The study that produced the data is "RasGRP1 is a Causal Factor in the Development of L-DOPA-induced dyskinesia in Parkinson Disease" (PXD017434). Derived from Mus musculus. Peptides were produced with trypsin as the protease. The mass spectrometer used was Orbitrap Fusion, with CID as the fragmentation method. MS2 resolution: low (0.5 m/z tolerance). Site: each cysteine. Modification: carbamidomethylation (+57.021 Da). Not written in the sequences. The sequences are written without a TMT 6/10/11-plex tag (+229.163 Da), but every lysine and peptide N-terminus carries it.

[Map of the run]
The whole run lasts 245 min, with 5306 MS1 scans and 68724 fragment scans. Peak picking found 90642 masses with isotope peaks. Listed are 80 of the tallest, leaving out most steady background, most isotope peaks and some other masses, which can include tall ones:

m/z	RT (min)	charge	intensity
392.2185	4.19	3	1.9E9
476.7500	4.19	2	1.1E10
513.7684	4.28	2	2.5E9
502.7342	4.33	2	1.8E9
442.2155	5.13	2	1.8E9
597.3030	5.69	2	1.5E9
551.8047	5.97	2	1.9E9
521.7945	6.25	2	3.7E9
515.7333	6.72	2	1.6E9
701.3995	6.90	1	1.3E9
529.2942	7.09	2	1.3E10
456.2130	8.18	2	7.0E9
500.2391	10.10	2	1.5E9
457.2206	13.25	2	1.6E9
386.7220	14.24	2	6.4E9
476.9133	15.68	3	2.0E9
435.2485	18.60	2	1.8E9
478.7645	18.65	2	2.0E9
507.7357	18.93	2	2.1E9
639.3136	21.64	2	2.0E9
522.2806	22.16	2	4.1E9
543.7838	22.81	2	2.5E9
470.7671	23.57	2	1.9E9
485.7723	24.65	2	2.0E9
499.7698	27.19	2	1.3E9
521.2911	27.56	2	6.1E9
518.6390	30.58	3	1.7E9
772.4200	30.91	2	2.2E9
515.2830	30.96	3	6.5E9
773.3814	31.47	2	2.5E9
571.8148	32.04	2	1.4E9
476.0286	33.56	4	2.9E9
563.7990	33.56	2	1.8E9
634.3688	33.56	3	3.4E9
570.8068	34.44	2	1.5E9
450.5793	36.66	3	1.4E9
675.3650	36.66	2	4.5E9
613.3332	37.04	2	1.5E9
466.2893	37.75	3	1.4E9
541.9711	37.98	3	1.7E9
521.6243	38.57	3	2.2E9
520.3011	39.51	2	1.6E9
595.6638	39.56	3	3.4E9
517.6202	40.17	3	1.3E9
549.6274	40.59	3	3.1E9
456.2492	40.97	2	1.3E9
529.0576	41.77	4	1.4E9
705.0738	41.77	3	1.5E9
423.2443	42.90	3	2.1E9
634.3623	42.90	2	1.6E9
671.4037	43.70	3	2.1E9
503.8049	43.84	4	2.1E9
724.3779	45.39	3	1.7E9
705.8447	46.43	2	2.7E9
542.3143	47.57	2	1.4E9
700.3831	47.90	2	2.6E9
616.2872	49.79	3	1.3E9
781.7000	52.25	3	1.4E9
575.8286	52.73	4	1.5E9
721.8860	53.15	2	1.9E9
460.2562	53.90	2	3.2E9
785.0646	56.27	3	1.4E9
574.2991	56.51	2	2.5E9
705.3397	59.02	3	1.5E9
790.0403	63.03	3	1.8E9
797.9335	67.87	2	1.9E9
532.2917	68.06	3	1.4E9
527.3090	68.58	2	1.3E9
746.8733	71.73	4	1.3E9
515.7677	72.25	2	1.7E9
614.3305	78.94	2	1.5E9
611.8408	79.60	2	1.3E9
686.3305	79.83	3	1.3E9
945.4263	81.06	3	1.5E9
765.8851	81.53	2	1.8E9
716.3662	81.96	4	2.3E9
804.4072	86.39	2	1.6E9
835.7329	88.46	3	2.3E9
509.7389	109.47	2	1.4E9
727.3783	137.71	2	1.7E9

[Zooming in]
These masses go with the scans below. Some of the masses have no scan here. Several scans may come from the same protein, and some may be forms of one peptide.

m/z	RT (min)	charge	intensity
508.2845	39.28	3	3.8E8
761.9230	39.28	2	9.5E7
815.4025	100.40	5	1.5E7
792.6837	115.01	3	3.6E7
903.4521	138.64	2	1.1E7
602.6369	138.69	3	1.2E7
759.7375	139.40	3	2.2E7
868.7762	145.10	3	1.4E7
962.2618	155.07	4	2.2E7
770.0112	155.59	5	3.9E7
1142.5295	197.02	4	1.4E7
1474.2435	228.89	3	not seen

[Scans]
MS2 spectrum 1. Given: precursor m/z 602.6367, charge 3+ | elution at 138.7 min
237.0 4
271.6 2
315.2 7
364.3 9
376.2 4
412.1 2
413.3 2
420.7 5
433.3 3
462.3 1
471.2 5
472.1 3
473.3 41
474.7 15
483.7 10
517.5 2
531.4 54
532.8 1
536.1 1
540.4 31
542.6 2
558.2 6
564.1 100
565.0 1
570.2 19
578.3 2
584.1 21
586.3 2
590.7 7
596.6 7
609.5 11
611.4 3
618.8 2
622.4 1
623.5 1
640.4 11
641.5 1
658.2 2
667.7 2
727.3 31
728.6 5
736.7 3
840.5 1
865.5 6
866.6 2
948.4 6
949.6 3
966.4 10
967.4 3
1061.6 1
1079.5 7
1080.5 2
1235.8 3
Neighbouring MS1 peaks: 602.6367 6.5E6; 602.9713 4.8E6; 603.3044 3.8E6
Possible identities: {"DDYLETLSS(+79.97)PK": "99%"}
Peak assignments:
315.2 y4-H3PO4 2+
364.3 y4 2+
376.2 y1
420.7 y5 2+
433.3 b5 2+
471.2 y6 2+
473.3 y2
474.7 b6-H2O 2+
483.7 b6 2+
531.4 b7-H2O 2+
540.4 b7 2+
570.2 precursor-H3PO4 3+
584.1 b8 2+
596.6 precursor-H2O 3+
640.4 y3
641.5 y3 13C
727.3 y4
865.5 b5
866.6 b5 13C
948.4 b6-H2O
949.6 b6-H2O 13C
966.4 b6
967.4 b6 13C
1079.5 b7
1080.5 b7 13C

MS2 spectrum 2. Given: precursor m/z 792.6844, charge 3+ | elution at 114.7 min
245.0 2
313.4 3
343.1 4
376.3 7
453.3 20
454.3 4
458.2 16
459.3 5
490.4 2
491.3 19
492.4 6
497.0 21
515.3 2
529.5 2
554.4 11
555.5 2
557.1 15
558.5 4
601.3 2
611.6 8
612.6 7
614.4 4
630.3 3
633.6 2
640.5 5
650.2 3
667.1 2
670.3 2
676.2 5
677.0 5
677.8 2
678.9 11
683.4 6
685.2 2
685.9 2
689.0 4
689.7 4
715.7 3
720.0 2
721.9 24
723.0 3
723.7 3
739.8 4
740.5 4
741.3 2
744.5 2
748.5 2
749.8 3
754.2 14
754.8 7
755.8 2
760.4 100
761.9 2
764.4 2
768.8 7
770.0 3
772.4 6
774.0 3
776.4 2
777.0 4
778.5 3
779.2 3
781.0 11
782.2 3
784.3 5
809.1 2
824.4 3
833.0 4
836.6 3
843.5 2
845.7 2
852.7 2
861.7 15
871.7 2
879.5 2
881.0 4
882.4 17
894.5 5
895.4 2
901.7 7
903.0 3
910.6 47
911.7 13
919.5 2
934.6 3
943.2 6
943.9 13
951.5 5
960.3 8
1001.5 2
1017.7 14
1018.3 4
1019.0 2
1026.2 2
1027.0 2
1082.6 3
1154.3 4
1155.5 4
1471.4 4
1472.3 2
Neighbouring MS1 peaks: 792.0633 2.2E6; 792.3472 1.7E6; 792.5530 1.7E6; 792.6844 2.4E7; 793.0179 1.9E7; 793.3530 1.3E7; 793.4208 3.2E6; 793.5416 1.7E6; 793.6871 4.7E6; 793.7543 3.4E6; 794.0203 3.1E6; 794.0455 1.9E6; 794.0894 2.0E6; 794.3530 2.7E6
Possible identities: {"LDITRMS(+79.97)CVGEEGEEREG": "30%", "LDIT(+79.97)RMSCVGEEGEEREG": "10%"}
Peak assignments, assuming the first:
458.2 b2
459.3 b2 13C
490.4 y4
601.3 y5-H2O
676.2 y6
678.9 y17 3+
721.9 b10 2+
760.4 precursor-H3PO4 3+
879.5 b13 2+
910.6 y16-H3PO4 2+
943.9 b14 2+
960.3 y16 2+
1017.7 y17 2+

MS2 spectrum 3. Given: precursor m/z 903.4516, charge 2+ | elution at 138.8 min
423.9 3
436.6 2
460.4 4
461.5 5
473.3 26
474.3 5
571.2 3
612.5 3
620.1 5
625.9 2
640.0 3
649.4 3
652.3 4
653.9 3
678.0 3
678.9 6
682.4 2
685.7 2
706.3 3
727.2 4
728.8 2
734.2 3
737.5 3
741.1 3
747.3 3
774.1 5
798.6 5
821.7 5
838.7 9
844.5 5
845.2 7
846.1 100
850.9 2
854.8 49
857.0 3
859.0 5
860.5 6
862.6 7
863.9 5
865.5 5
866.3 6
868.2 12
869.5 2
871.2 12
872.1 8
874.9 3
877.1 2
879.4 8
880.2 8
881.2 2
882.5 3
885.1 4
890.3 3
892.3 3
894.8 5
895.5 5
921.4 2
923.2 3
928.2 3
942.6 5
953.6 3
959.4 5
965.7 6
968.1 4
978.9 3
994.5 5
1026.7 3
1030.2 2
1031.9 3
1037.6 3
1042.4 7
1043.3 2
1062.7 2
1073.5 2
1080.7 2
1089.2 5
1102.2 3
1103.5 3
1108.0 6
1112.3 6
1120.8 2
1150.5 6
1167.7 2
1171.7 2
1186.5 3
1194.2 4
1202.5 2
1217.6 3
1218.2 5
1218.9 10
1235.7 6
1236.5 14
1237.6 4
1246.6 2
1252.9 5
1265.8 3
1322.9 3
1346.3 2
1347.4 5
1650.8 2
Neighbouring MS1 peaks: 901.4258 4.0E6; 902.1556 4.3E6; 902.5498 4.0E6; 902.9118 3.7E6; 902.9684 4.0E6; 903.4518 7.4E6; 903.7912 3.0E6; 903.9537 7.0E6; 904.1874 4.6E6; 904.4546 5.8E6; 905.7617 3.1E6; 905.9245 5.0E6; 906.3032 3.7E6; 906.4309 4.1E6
Possible identities: {"DDYLETLSS(+79.97)PK": "55%", "DDYLETLS(+79.97)SPK": "30%"}
Peak assignments, assuming the first:
473.3 y2
474.3 y2 13C
854.8 precursor-H3PO4 2+
865.5 b5
1235.7 b9-H3PO4

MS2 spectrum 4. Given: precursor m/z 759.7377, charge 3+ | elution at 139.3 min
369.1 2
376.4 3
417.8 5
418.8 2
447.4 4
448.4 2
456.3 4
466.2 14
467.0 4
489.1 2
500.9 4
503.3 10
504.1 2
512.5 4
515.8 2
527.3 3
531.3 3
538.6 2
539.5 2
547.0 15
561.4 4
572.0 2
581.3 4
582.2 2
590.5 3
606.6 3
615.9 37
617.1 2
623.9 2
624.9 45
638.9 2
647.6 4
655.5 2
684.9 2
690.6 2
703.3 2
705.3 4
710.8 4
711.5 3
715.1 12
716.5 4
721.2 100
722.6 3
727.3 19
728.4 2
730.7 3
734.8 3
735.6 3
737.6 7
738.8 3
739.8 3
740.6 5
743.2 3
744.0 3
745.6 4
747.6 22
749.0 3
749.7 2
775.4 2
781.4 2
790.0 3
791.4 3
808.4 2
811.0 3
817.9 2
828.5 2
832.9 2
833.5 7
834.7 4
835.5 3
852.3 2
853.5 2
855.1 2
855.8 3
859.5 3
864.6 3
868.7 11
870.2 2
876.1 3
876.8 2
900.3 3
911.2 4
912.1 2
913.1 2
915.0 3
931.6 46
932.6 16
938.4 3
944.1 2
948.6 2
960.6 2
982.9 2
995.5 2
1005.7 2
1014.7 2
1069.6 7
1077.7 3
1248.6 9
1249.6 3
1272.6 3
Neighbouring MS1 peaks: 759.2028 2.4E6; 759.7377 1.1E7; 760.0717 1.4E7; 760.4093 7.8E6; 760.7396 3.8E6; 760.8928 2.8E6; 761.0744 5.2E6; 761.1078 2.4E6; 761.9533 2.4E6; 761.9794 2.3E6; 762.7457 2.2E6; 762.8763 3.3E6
Possible identities: {"PFSPPIHSSS(+79.97)PPPIAPLAR": "85%", "PFSPPIHSS(+79.97)SPPPIAPLAR": "10%"}
Peak assignments, assuming the first:
466.2 y9 2+
503.3 b7 2+
527.3 y5
547.0 b8 2+
561.4 b3
624.9 b10-H3PO4 2+
727.3 precursor-H3PO4 3+
868.7 b6
876.1 b14 2+
911.2 b16-H3PO4 2+
931.6 y9
932.6 y9 13C
1248.6 b10-H3PO4
1249.6 b10-H3PO4 13C
1272.6 y12

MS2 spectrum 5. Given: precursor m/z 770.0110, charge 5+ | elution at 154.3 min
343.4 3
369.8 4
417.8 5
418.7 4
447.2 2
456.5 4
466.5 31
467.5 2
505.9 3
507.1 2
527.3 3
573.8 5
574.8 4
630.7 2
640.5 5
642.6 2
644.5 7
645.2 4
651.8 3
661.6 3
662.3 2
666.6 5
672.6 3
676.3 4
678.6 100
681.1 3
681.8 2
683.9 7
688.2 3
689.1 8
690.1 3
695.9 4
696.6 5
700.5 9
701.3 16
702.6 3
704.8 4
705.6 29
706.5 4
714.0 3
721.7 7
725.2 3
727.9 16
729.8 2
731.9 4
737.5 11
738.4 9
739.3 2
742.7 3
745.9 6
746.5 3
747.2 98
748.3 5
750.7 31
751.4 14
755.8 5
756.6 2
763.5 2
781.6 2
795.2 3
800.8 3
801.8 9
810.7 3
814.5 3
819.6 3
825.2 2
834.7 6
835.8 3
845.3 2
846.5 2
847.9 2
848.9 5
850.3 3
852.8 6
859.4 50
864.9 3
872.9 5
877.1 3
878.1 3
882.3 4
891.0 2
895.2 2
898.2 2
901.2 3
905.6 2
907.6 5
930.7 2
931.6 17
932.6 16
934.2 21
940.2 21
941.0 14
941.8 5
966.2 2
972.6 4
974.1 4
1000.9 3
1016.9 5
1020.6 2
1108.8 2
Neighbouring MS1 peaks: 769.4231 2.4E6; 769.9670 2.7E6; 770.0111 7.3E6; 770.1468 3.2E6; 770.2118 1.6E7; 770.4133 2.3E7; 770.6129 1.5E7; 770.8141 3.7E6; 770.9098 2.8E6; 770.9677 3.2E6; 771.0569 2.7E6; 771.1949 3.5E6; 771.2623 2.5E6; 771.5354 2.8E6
Possible identities: {"LPPGKPGVGDVSRPFS(+79.97)PPIHSSS(+79.97)PPPIAPLAR": "35%", "LPPGKPGVGDVSRPFSPPIHS(+79.97)SS(+79.97)PPPIAPLAR": "20%", "LPPGKPGVGDVSRPFS(+79.97)PPIHS(+79.97)SSPPPIAPLAR": "10%", "LPPGKPGVGDVSRPFSPPIHSS(+79.97)S(+79.97)PPPIAPLAR": "10%"}
Peak assignments, assuming the first:
343.4 b1
456.5 y4
466.5 y9 2+
527.3 y5
640.5 y6
678.6 b16-H3PO4 3+
689.1 b10 2+
705.6 y13 2+
737.5 y7
750.7 precursor-H3PO4 5+
834.7 y8
835.8 y8 13C
859.4 y16 2+
931.6 y9
940.2 b23-H3PO4 3+
1016.9 b16-H3PO4 2+

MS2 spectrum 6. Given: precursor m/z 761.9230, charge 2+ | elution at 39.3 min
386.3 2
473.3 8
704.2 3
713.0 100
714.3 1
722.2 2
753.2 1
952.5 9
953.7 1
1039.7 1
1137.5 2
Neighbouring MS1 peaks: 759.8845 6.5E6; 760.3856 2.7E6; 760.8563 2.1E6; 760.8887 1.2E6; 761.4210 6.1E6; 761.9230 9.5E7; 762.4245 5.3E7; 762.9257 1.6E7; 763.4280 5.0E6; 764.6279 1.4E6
Possible identities: {"RPTEAVS(+79.97)PK": "85%", "RPT(+79.97)EAVSPK": "5%"}
Peak assignments, assuming the first:
473.3 y2
713.0 precursor-H3PO4 2+
722.2 y4-NH3
952.5 b7-H3PO4
1039.7 y8-H3PO4

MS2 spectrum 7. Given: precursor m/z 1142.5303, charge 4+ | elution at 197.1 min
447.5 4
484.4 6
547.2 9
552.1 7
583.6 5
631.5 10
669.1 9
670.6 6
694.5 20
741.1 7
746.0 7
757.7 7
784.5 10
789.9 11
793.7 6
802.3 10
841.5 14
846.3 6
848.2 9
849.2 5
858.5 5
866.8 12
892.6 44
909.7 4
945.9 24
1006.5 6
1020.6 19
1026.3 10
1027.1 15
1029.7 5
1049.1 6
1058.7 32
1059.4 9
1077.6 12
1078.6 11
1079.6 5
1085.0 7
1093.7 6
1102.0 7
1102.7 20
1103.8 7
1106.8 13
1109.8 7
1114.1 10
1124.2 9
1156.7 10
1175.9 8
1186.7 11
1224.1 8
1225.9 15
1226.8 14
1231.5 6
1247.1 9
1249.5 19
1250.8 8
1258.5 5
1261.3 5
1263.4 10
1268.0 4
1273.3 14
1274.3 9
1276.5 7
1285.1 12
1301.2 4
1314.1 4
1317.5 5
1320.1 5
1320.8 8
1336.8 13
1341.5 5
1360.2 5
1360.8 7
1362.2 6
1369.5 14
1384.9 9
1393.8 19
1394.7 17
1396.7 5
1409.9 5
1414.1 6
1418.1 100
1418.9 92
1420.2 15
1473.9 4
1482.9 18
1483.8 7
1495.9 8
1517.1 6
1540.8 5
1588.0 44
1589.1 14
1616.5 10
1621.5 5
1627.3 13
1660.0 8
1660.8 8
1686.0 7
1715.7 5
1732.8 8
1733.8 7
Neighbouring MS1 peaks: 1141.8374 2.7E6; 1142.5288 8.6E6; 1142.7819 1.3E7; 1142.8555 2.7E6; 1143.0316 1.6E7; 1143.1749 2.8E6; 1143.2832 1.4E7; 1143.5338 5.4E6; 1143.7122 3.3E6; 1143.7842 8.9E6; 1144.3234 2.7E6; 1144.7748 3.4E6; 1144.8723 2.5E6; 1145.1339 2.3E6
Possible identities: {"TSEFPTPLFSGPLEPVACGSVISEGSPLTEQEESS(+79.97)PSHDR": "60%", "TSEFPTPLFSGPLEPVACGSVISEGSPLTEQEESSPS(+79.97)HDR": "15%", "TSEFPTPLFSGPLEPVACGSVISEGSPLTEQEES(+79.97)SPSHDR": "10%"}
Peak assignments, assuming the first:
547.2 b3
669.1 b10 2+
694.5 b4
784.5 y21 3+
892.6 b6
945.9 y26 3+
1102.7 b8
1103.8 b8 13C
1320.1 y24 2+
1336.8 b10
1369.5 y26-H3PO4 2+ or y25 2+
1393.8 b11
1394.7 b11 13C
1418.1 y26 2+
1482.9 y27 2+
1588.0 y29 2+
1616.5 y30 2+
1660.0 y31 2+

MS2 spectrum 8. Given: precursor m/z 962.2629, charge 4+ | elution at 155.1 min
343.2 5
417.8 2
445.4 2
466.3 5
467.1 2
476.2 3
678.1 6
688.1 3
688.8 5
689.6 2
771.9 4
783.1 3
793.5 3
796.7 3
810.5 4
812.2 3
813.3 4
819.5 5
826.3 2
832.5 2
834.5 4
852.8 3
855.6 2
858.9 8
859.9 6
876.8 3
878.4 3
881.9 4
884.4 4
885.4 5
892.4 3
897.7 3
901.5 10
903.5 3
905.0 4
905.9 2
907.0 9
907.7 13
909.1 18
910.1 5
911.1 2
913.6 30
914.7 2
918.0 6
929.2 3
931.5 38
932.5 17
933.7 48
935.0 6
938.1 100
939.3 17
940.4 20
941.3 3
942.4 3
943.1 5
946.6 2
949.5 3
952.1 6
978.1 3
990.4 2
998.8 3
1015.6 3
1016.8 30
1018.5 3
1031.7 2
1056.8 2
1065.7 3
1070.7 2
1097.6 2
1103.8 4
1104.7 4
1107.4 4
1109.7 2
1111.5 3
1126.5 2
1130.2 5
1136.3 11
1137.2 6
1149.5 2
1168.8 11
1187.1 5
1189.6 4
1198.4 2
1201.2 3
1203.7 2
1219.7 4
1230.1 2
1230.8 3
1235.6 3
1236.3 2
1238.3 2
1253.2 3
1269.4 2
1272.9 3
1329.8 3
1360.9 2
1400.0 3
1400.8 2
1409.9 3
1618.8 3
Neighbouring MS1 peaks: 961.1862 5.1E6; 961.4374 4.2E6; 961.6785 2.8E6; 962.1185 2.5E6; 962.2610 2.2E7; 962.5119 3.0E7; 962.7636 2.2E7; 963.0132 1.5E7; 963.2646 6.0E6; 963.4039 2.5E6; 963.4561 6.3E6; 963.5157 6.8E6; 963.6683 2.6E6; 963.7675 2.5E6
Possible identities: {"LPPGKPGVGDVSRPFS(+79.97)PPIHSSS(+79.97)PPPIAPLAR": "40%", "LPPGKPGVGDVSRPFS(+79.97)PPIHS(+79.97)SSPPPIAPLAR": "35%", "LPPGKPGVGDVSRPFS(+79.97)PPIHSS(+79.97)SPPPIAPLAR": "25%"}
Peak assignments, assuming the first:
343.2 b1
834.5 y8
913.6 y9-H2O
914.7 y9-H2O 13C
931.5 y9
932.5 y9 13C
938.1 precursor-H3PO4 4+
1016.8 b16-H3PO4 2+
1136.3 y30 3+ or y31-H3PO4 3+
1168.8 y31 3+
1235.6 y22 2+

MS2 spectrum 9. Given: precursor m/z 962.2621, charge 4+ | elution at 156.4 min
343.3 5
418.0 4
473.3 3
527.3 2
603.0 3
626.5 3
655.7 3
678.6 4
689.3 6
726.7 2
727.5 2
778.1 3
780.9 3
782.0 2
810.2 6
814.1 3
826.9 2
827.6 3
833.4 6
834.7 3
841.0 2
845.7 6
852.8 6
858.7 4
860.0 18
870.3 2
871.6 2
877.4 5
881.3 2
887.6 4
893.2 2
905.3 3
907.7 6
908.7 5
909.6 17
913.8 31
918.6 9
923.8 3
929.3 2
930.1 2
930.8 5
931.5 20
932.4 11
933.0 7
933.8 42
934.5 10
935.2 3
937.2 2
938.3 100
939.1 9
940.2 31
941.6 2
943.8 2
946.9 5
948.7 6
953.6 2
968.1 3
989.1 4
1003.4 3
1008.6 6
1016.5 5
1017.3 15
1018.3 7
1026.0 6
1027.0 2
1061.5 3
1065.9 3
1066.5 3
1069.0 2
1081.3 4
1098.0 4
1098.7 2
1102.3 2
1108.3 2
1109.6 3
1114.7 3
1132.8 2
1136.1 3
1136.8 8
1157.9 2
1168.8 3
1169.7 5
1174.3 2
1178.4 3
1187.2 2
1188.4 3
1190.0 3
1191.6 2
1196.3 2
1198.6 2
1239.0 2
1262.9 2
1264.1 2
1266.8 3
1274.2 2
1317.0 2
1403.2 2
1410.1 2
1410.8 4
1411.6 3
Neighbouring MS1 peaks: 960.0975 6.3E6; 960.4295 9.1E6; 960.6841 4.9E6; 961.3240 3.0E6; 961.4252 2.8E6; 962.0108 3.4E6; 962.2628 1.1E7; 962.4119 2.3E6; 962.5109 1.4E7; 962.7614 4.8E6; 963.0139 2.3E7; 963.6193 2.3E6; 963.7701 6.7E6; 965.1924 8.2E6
Possible identities: {"LPPGKPGVGDVSRPFS(+79.97)PPIHSSS(+79.97)PPPIAPLAR": "65%", "LPPGKPGVGDVSRPFS(+79.97)PPIHSS(+79.97)SPPPIAPLAR": "15%", "LPPGKPGVGDVSRPFS(+79.97)PPIHS(+79.97)SSPPPIAPLAR": "10%"}
Peak assignments, assuming the first:
343.3 b1
860.0 b13 2+
931.5 y9
932.4 y9 13C
934.5 b5-NH3
938.3 precursor-H3PO4 4+
940.2 b23-H3PO4 3+
1098.7 y10

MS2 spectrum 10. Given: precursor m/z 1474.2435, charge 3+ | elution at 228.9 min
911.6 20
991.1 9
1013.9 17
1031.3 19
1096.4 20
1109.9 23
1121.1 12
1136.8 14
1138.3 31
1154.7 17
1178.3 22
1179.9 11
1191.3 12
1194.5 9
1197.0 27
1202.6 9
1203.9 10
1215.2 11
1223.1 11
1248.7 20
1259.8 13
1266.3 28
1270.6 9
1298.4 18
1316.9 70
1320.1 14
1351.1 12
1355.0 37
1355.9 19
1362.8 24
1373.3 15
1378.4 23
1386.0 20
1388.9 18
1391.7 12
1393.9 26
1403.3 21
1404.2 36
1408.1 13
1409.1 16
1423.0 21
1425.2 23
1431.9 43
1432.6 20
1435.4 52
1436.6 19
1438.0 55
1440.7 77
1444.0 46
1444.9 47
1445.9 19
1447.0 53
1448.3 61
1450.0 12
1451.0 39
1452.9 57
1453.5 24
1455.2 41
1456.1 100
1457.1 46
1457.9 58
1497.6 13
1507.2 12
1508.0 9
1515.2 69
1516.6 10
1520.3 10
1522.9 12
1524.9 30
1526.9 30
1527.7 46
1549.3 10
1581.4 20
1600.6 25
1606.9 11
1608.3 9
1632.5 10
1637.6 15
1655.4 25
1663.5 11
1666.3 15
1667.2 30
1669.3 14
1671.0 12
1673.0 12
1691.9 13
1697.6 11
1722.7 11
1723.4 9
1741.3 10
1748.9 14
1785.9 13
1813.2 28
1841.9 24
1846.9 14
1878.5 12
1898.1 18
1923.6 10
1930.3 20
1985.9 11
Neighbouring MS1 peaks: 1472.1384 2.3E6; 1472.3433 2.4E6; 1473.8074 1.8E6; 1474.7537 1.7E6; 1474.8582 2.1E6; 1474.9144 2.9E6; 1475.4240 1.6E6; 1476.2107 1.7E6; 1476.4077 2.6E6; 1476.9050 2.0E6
Possible identities: {"CENT(+79.97)PGSYRCTPACDPGYQPT(+79.97)PGGGCQDVDECRNR": "15%", "CENTPGSYRCT(+79.97)PACDPGYQPT(+79.97)PGGGCQDVDECRNR": "10%", "CENT(+79.97)PGSYRCT(+79.97)PACDPGYQPTPGGGCQDVDECRNR": "10%", "CENT(+79.97)PGS(+79.97)YRCTPACDPGYQPTPGGGCQDVDECRNR": "5%"}
Peak assignments, assuming the first:
911.6 b5
991.1 b15-H3PO4 2+
1444.0 y25 2+
1450.0 b22 2+
1507.2 b24 2+
1516.6 b10-H2O

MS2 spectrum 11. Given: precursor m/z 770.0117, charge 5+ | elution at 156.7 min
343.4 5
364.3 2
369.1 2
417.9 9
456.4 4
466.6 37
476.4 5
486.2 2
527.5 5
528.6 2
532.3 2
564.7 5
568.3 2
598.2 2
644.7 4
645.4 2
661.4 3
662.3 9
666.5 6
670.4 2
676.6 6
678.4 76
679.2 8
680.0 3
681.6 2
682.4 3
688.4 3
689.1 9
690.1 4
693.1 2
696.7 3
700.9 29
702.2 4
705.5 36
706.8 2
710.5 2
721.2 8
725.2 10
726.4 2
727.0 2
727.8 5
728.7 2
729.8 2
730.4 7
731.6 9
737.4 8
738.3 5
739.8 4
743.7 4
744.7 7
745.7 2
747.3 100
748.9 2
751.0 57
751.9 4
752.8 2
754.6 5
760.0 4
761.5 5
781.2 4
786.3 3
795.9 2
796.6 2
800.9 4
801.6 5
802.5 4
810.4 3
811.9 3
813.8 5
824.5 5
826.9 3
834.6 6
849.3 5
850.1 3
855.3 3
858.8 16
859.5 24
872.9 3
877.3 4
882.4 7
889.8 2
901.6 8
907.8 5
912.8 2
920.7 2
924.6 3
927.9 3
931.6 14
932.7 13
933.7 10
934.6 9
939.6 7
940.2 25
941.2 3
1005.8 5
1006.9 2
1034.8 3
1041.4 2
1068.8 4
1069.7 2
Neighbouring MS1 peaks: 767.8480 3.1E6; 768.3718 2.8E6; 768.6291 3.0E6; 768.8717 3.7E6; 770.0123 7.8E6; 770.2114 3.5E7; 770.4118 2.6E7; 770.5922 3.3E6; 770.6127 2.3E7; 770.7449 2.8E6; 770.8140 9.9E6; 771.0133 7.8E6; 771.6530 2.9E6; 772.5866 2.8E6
Possible identities: {"LPPGKPGVGDVSRPFS(+79.97)PPIHSSS(+79.97)PPPIAPLAR": "45%", "LPPGKPGVGDVSRPFS(+79.97)PPIHS(+79.97)SSPPPIAPLAR": "15%", "LPPGKPGVGDVSRPFS(+79.97)PPIHSS(+79.97)SPPPIAPLAR": "10%", "LPPGKPGVGDVS(+79.97)RPFSPPIHSSS(+79.97)PPPIAPLAR": "5%"}
Peak assignments, assuming the first:
343.4 b1
417.9 y8 2+
456.4 y4
466.6 y9 2+
689.1 b10 2+
705.5 y13 2+
737.4 y7
738.3 y7 13C
834.6 y8
858.8 y16 2+ or b20 3+
931.6 y9

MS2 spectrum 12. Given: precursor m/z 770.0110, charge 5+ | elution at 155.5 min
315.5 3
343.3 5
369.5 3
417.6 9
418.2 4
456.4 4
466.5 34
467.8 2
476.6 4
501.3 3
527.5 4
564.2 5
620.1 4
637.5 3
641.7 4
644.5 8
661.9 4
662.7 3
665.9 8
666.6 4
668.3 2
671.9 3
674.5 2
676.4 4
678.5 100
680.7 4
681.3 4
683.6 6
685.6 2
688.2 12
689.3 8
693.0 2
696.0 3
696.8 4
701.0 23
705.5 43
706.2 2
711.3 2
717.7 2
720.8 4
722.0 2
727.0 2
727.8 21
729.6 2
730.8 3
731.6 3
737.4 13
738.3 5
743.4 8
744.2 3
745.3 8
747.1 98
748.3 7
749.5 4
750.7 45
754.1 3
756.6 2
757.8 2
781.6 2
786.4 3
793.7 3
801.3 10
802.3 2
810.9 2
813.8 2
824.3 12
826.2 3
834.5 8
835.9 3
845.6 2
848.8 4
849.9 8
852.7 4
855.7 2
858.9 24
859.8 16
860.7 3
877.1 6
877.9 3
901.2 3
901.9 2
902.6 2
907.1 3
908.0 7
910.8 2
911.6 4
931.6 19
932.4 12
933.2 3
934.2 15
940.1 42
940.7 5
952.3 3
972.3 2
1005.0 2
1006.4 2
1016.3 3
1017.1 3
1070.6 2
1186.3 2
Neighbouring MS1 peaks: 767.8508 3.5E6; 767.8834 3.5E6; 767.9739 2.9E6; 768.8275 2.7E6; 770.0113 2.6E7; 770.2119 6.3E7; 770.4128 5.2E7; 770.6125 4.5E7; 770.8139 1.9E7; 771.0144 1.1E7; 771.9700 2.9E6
Possible identities: {"LPPGKPGVGDVSRPFS(+79.97)PPIHSSS(+79.97)PPPIAPLAR": "35%", "LPPGKPGVGDVSRPFSPPIHS(+79.97)SS(+79.97)PPPIAPLAR": "25%", "LPPGKPGVGDVSRPFSPPIHSS(+79.97)S(+79.97)PPPIAPLAR": "15%", "LPPGKPGVGDVSRPFS(+79.97)PPIHS(+79.97)SSPPPIAPLAR": "10%"}
Peak assignments, assuming the first:
343.3 b1
456.4 y4
466.5 y9 2+
527.5 y5
705.5 y13 2+
737.4 y7
738.3 y7 13C
743.4 b17 3+
750.7 precursor-H3PO4 5+
824.3 y22 3+
834.5 y8
858.9 y16 2+ or b20 3+
931.6 y9
932.4 y9 13C
940.1 b23-H3PO4 3+

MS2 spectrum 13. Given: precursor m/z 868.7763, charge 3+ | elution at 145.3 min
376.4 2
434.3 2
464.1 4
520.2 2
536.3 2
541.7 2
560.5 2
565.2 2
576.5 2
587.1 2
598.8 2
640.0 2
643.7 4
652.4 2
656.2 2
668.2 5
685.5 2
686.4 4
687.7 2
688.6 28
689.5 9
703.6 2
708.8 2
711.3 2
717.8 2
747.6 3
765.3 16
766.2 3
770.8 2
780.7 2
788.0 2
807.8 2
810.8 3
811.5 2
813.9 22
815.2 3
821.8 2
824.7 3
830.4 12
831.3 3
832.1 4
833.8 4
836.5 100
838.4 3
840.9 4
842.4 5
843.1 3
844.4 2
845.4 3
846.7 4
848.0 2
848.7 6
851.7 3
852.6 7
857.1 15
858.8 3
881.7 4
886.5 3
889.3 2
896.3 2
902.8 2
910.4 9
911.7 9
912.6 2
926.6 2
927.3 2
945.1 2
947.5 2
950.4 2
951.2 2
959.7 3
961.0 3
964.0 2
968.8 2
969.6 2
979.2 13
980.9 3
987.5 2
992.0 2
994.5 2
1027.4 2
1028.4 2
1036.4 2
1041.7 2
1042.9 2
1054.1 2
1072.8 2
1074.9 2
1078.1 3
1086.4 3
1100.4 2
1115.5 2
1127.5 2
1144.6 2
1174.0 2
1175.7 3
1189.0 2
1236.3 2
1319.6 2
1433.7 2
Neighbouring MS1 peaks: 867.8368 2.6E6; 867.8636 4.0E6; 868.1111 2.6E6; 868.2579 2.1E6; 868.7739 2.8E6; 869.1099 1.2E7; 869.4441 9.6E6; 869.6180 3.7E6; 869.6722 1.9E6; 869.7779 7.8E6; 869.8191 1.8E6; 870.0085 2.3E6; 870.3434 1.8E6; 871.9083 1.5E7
Possible identities: {"SVSS(+79.97)IPVPQDIMDTHPASGK": "40%", "SVS(+79.97)SIPVPQDIMDTHPASGK": "35%", "S(+79.97)VSSIPVPQDIMDTHPASGK": "25%"}
Peak assignments, assuming the first:
376.4 y1
688.6 y5
689.5 y5 13C
765.3 b5-H2O or y12 2+
813.9 y13 2+
836.5 precursor-H3PO4 3+
910.4 b15-H3PO4 2+
911.7 y15 2+
979.2 b7
1041.7 y8

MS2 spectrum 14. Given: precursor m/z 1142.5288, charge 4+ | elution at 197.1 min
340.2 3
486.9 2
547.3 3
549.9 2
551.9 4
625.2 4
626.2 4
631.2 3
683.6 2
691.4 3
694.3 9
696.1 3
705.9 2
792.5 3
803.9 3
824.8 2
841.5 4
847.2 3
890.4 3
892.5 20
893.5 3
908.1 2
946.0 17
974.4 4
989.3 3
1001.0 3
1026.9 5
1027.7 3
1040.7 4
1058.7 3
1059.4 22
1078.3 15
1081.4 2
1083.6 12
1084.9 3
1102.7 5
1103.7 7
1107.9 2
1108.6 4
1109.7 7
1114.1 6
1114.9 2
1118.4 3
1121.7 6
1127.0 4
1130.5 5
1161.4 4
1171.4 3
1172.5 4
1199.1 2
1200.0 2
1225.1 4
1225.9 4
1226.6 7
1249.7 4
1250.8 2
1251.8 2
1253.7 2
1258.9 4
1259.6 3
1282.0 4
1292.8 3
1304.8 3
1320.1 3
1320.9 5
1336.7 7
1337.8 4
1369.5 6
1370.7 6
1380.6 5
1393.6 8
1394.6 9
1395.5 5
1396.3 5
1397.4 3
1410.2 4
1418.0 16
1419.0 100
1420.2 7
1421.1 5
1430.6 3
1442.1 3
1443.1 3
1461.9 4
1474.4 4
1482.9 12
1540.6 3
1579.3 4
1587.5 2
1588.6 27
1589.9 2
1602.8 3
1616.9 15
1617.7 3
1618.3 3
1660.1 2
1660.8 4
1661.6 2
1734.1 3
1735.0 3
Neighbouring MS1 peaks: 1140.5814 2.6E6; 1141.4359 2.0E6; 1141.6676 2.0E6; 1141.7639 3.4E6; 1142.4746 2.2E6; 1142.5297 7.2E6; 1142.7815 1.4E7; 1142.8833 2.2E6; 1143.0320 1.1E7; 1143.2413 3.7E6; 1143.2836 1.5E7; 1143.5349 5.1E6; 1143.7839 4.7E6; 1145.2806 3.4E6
Possible identities: {"TSEFPTPLFSGPLEPVACGSVISEGSPLTEQEESS(+79.97)PSHDR": "45%", "TSEFPTPLFSGPLEPVACGSVISEGSPLTEQEESSPS(+79.97)HDR": "30%", "TSEFPTPLFSGPLEPVACGSVISEGSPLTEQEES(+79.97)SPSHDR": "10%"}
Peak assignments, assuming the first:
547.3 b3
694.3 b4
892.5 b6
893.5 b6 13C
946.0 y26 3+
1102.7 b8
1249.7 b9
1250.8 b9 13C
1320.1 y24 2+
1336.7 b10
1337.8 b10 13C
1380.6 y11
1393.6 b11
1418.0 y26 2+
1482.9 y27 2+

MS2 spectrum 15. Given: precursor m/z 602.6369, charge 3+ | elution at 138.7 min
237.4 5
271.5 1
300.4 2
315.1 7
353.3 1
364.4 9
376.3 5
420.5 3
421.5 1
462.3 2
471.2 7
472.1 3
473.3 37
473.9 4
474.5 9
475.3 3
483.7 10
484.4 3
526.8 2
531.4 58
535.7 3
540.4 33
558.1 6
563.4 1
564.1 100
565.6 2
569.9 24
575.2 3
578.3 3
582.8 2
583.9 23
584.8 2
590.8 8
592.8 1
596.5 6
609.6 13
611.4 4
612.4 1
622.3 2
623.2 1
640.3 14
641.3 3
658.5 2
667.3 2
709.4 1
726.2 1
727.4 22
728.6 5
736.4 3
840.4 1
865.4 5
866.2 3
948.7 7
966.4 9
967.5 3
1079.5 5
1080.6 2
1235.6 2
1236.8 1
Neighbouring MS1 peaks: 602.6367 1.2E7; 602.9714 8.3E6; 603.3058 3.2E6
The same precursor as scan 1 and at about the same time. Recurring here: that scan's b7, b7 2+, y1, y2, y3, y4, y4 2+ and y6 2+.
Possible identities: {"DDYLETLSS(+79.97)PK": "99%"}
Peak assignments:
237.4 y2 2+
364.4 y4 2+
376.3 y1
471.2 y6 2+
473.3 y2
483.7 b6 2+
531.4 b7-H2O 2+
535.7 y7 2+
540.4 b7 2+
569.9 precursor-H3PO4 3+
622.3 y3-H2O
640.3 y3
641.3 y3 13C
727.4 y4
736.4 b4
840.4 y5
865.4 b5
966.4 b6
967.5 b6 13C
1079.5 b7
1080.6 b7 13C
1235.6 b9-H3PO4

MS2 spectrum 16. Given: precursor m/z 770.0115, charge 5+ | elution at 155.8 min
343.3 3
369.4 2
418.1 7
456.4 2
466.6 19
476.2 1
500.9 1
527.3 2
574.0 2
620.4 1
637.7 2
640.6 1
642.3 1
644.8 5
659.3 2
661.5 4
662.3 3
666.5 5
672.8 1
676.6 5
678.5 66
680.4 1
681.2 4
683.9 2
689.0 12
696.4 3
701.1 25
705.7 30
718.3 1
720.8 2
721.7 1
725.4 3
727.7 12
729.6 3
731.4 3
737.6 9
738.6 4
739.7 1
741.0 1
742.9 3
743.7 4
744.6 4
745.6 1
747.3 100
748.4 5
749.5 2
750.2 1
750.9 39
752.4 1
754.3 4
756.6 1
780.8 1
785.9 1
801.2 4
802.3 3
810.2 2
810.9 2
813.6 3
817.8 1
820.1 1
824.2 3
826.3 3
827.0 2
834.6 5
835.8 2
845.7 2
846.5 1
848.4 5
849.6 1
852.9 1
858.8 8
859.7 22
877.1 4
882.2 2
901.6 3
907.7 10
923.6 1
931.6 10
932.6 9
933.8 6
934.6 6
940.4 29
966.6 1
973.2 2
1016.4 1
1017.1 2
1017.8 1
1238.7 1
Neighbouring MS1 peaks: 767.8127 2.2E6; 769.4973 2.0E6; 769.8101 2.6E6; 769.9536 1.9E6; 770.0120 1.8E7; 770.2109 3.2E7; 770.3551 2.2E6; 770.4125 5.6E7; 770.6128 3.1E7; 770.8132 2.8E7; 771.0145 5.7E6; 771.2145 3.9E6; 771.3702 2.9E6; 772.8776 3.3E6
Possible identities: {"LPPGKPGVGDVSRPFS(+79.97)PPIHSSS(+79.97)PPPIAPLAR": "45%", "LPPGKPGVGDVS(+79.97)RPFSPPIHSSS(+79.97)PPPIAPLAR": "10%", "LPPGKPGVGDVSRPFSPPIHS(+79.97)SS(+79.97)PPPIAPLAR": "10%", "LPPGKPGVGDVSRPFS(+79.97)PPIHS(+79.97)SSPPPIAPLAR": "10%"}
Peak assignments, assuming the first:
343.3 b1
466.6 y9 2+
527.3 y5
678.5 b16-H3PO4 3+
689.0 b10 2+
705.7 y13 2+
737.6 y7
750.9 precursor-H3PO4 5+
810.2 y16-H3PO4 2+
834.6 y8
931.6 y9
934.6 b5-NH3

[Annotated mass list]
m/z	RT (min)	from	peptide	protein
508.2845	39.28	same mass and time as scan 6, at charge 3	RPTEAVS(+79.97)PK (site uncertain)	Srsf11
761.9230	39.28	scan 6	RPTEAVS(+79.97)PK (site uncertain)	Srsf11
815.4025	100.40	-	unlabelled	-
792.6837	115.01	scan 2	LDITRMS(+79.97)CVGEEGEEREG (only a guess)	Ltbp4, if the peptide is right
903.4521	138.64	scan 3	DDYLETLSS(+79.97)PK (site uncertain)	Sgip1
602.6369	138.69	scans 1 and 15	DDYLETLSS(+79.97)PK	Sgip1
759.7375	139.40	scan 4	PFSPPIHSSS(+79.97)PPPIAPLAR (site uncertain)	Sgip1
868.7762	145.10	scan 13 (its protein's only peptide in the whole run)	SVSS(+79.97)IPVPQDIMDTHPASGK (site uncertain)	Atg16l1 (rests on one peptide)
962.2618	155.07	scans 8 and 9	LPPGKPGVGDVSRPFS(+79.97)PPIHSSS(+79.97)PPPIAPLAR (site uncertain)	Sgip1
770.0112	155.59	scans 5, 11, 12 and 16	LPPGKPGVGDVSRPFS(+79.97)PPIHSSS(+79.97)PPPIAPLAR (only a guess)	Sgip1, if the peptide is right
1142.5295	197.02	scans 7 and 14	TSEFPTPLFSGPLEPVACGSVISEGSPLTEQEESS(+79.97)PSHDR (site uncertain)	Srpk2
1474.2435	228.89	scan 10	CENT(+79.97)PGSYRCTPACDPGYQPT(+79.97)PGGGCQDVDECRNR (only a guess)	Ltbp4, if the peptide is right

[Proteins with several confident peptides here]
- Scans 1, 3, 4, 8, 9 and 15: 3 peptides of SH3-containing GRB2-like protein 3-interacting protein 1 (Sgip1, Q8VD37). These scans cover residues 390-400 and 469-500 of its 806 residues. Scans 5, 11, 12 and 16 may belong here too.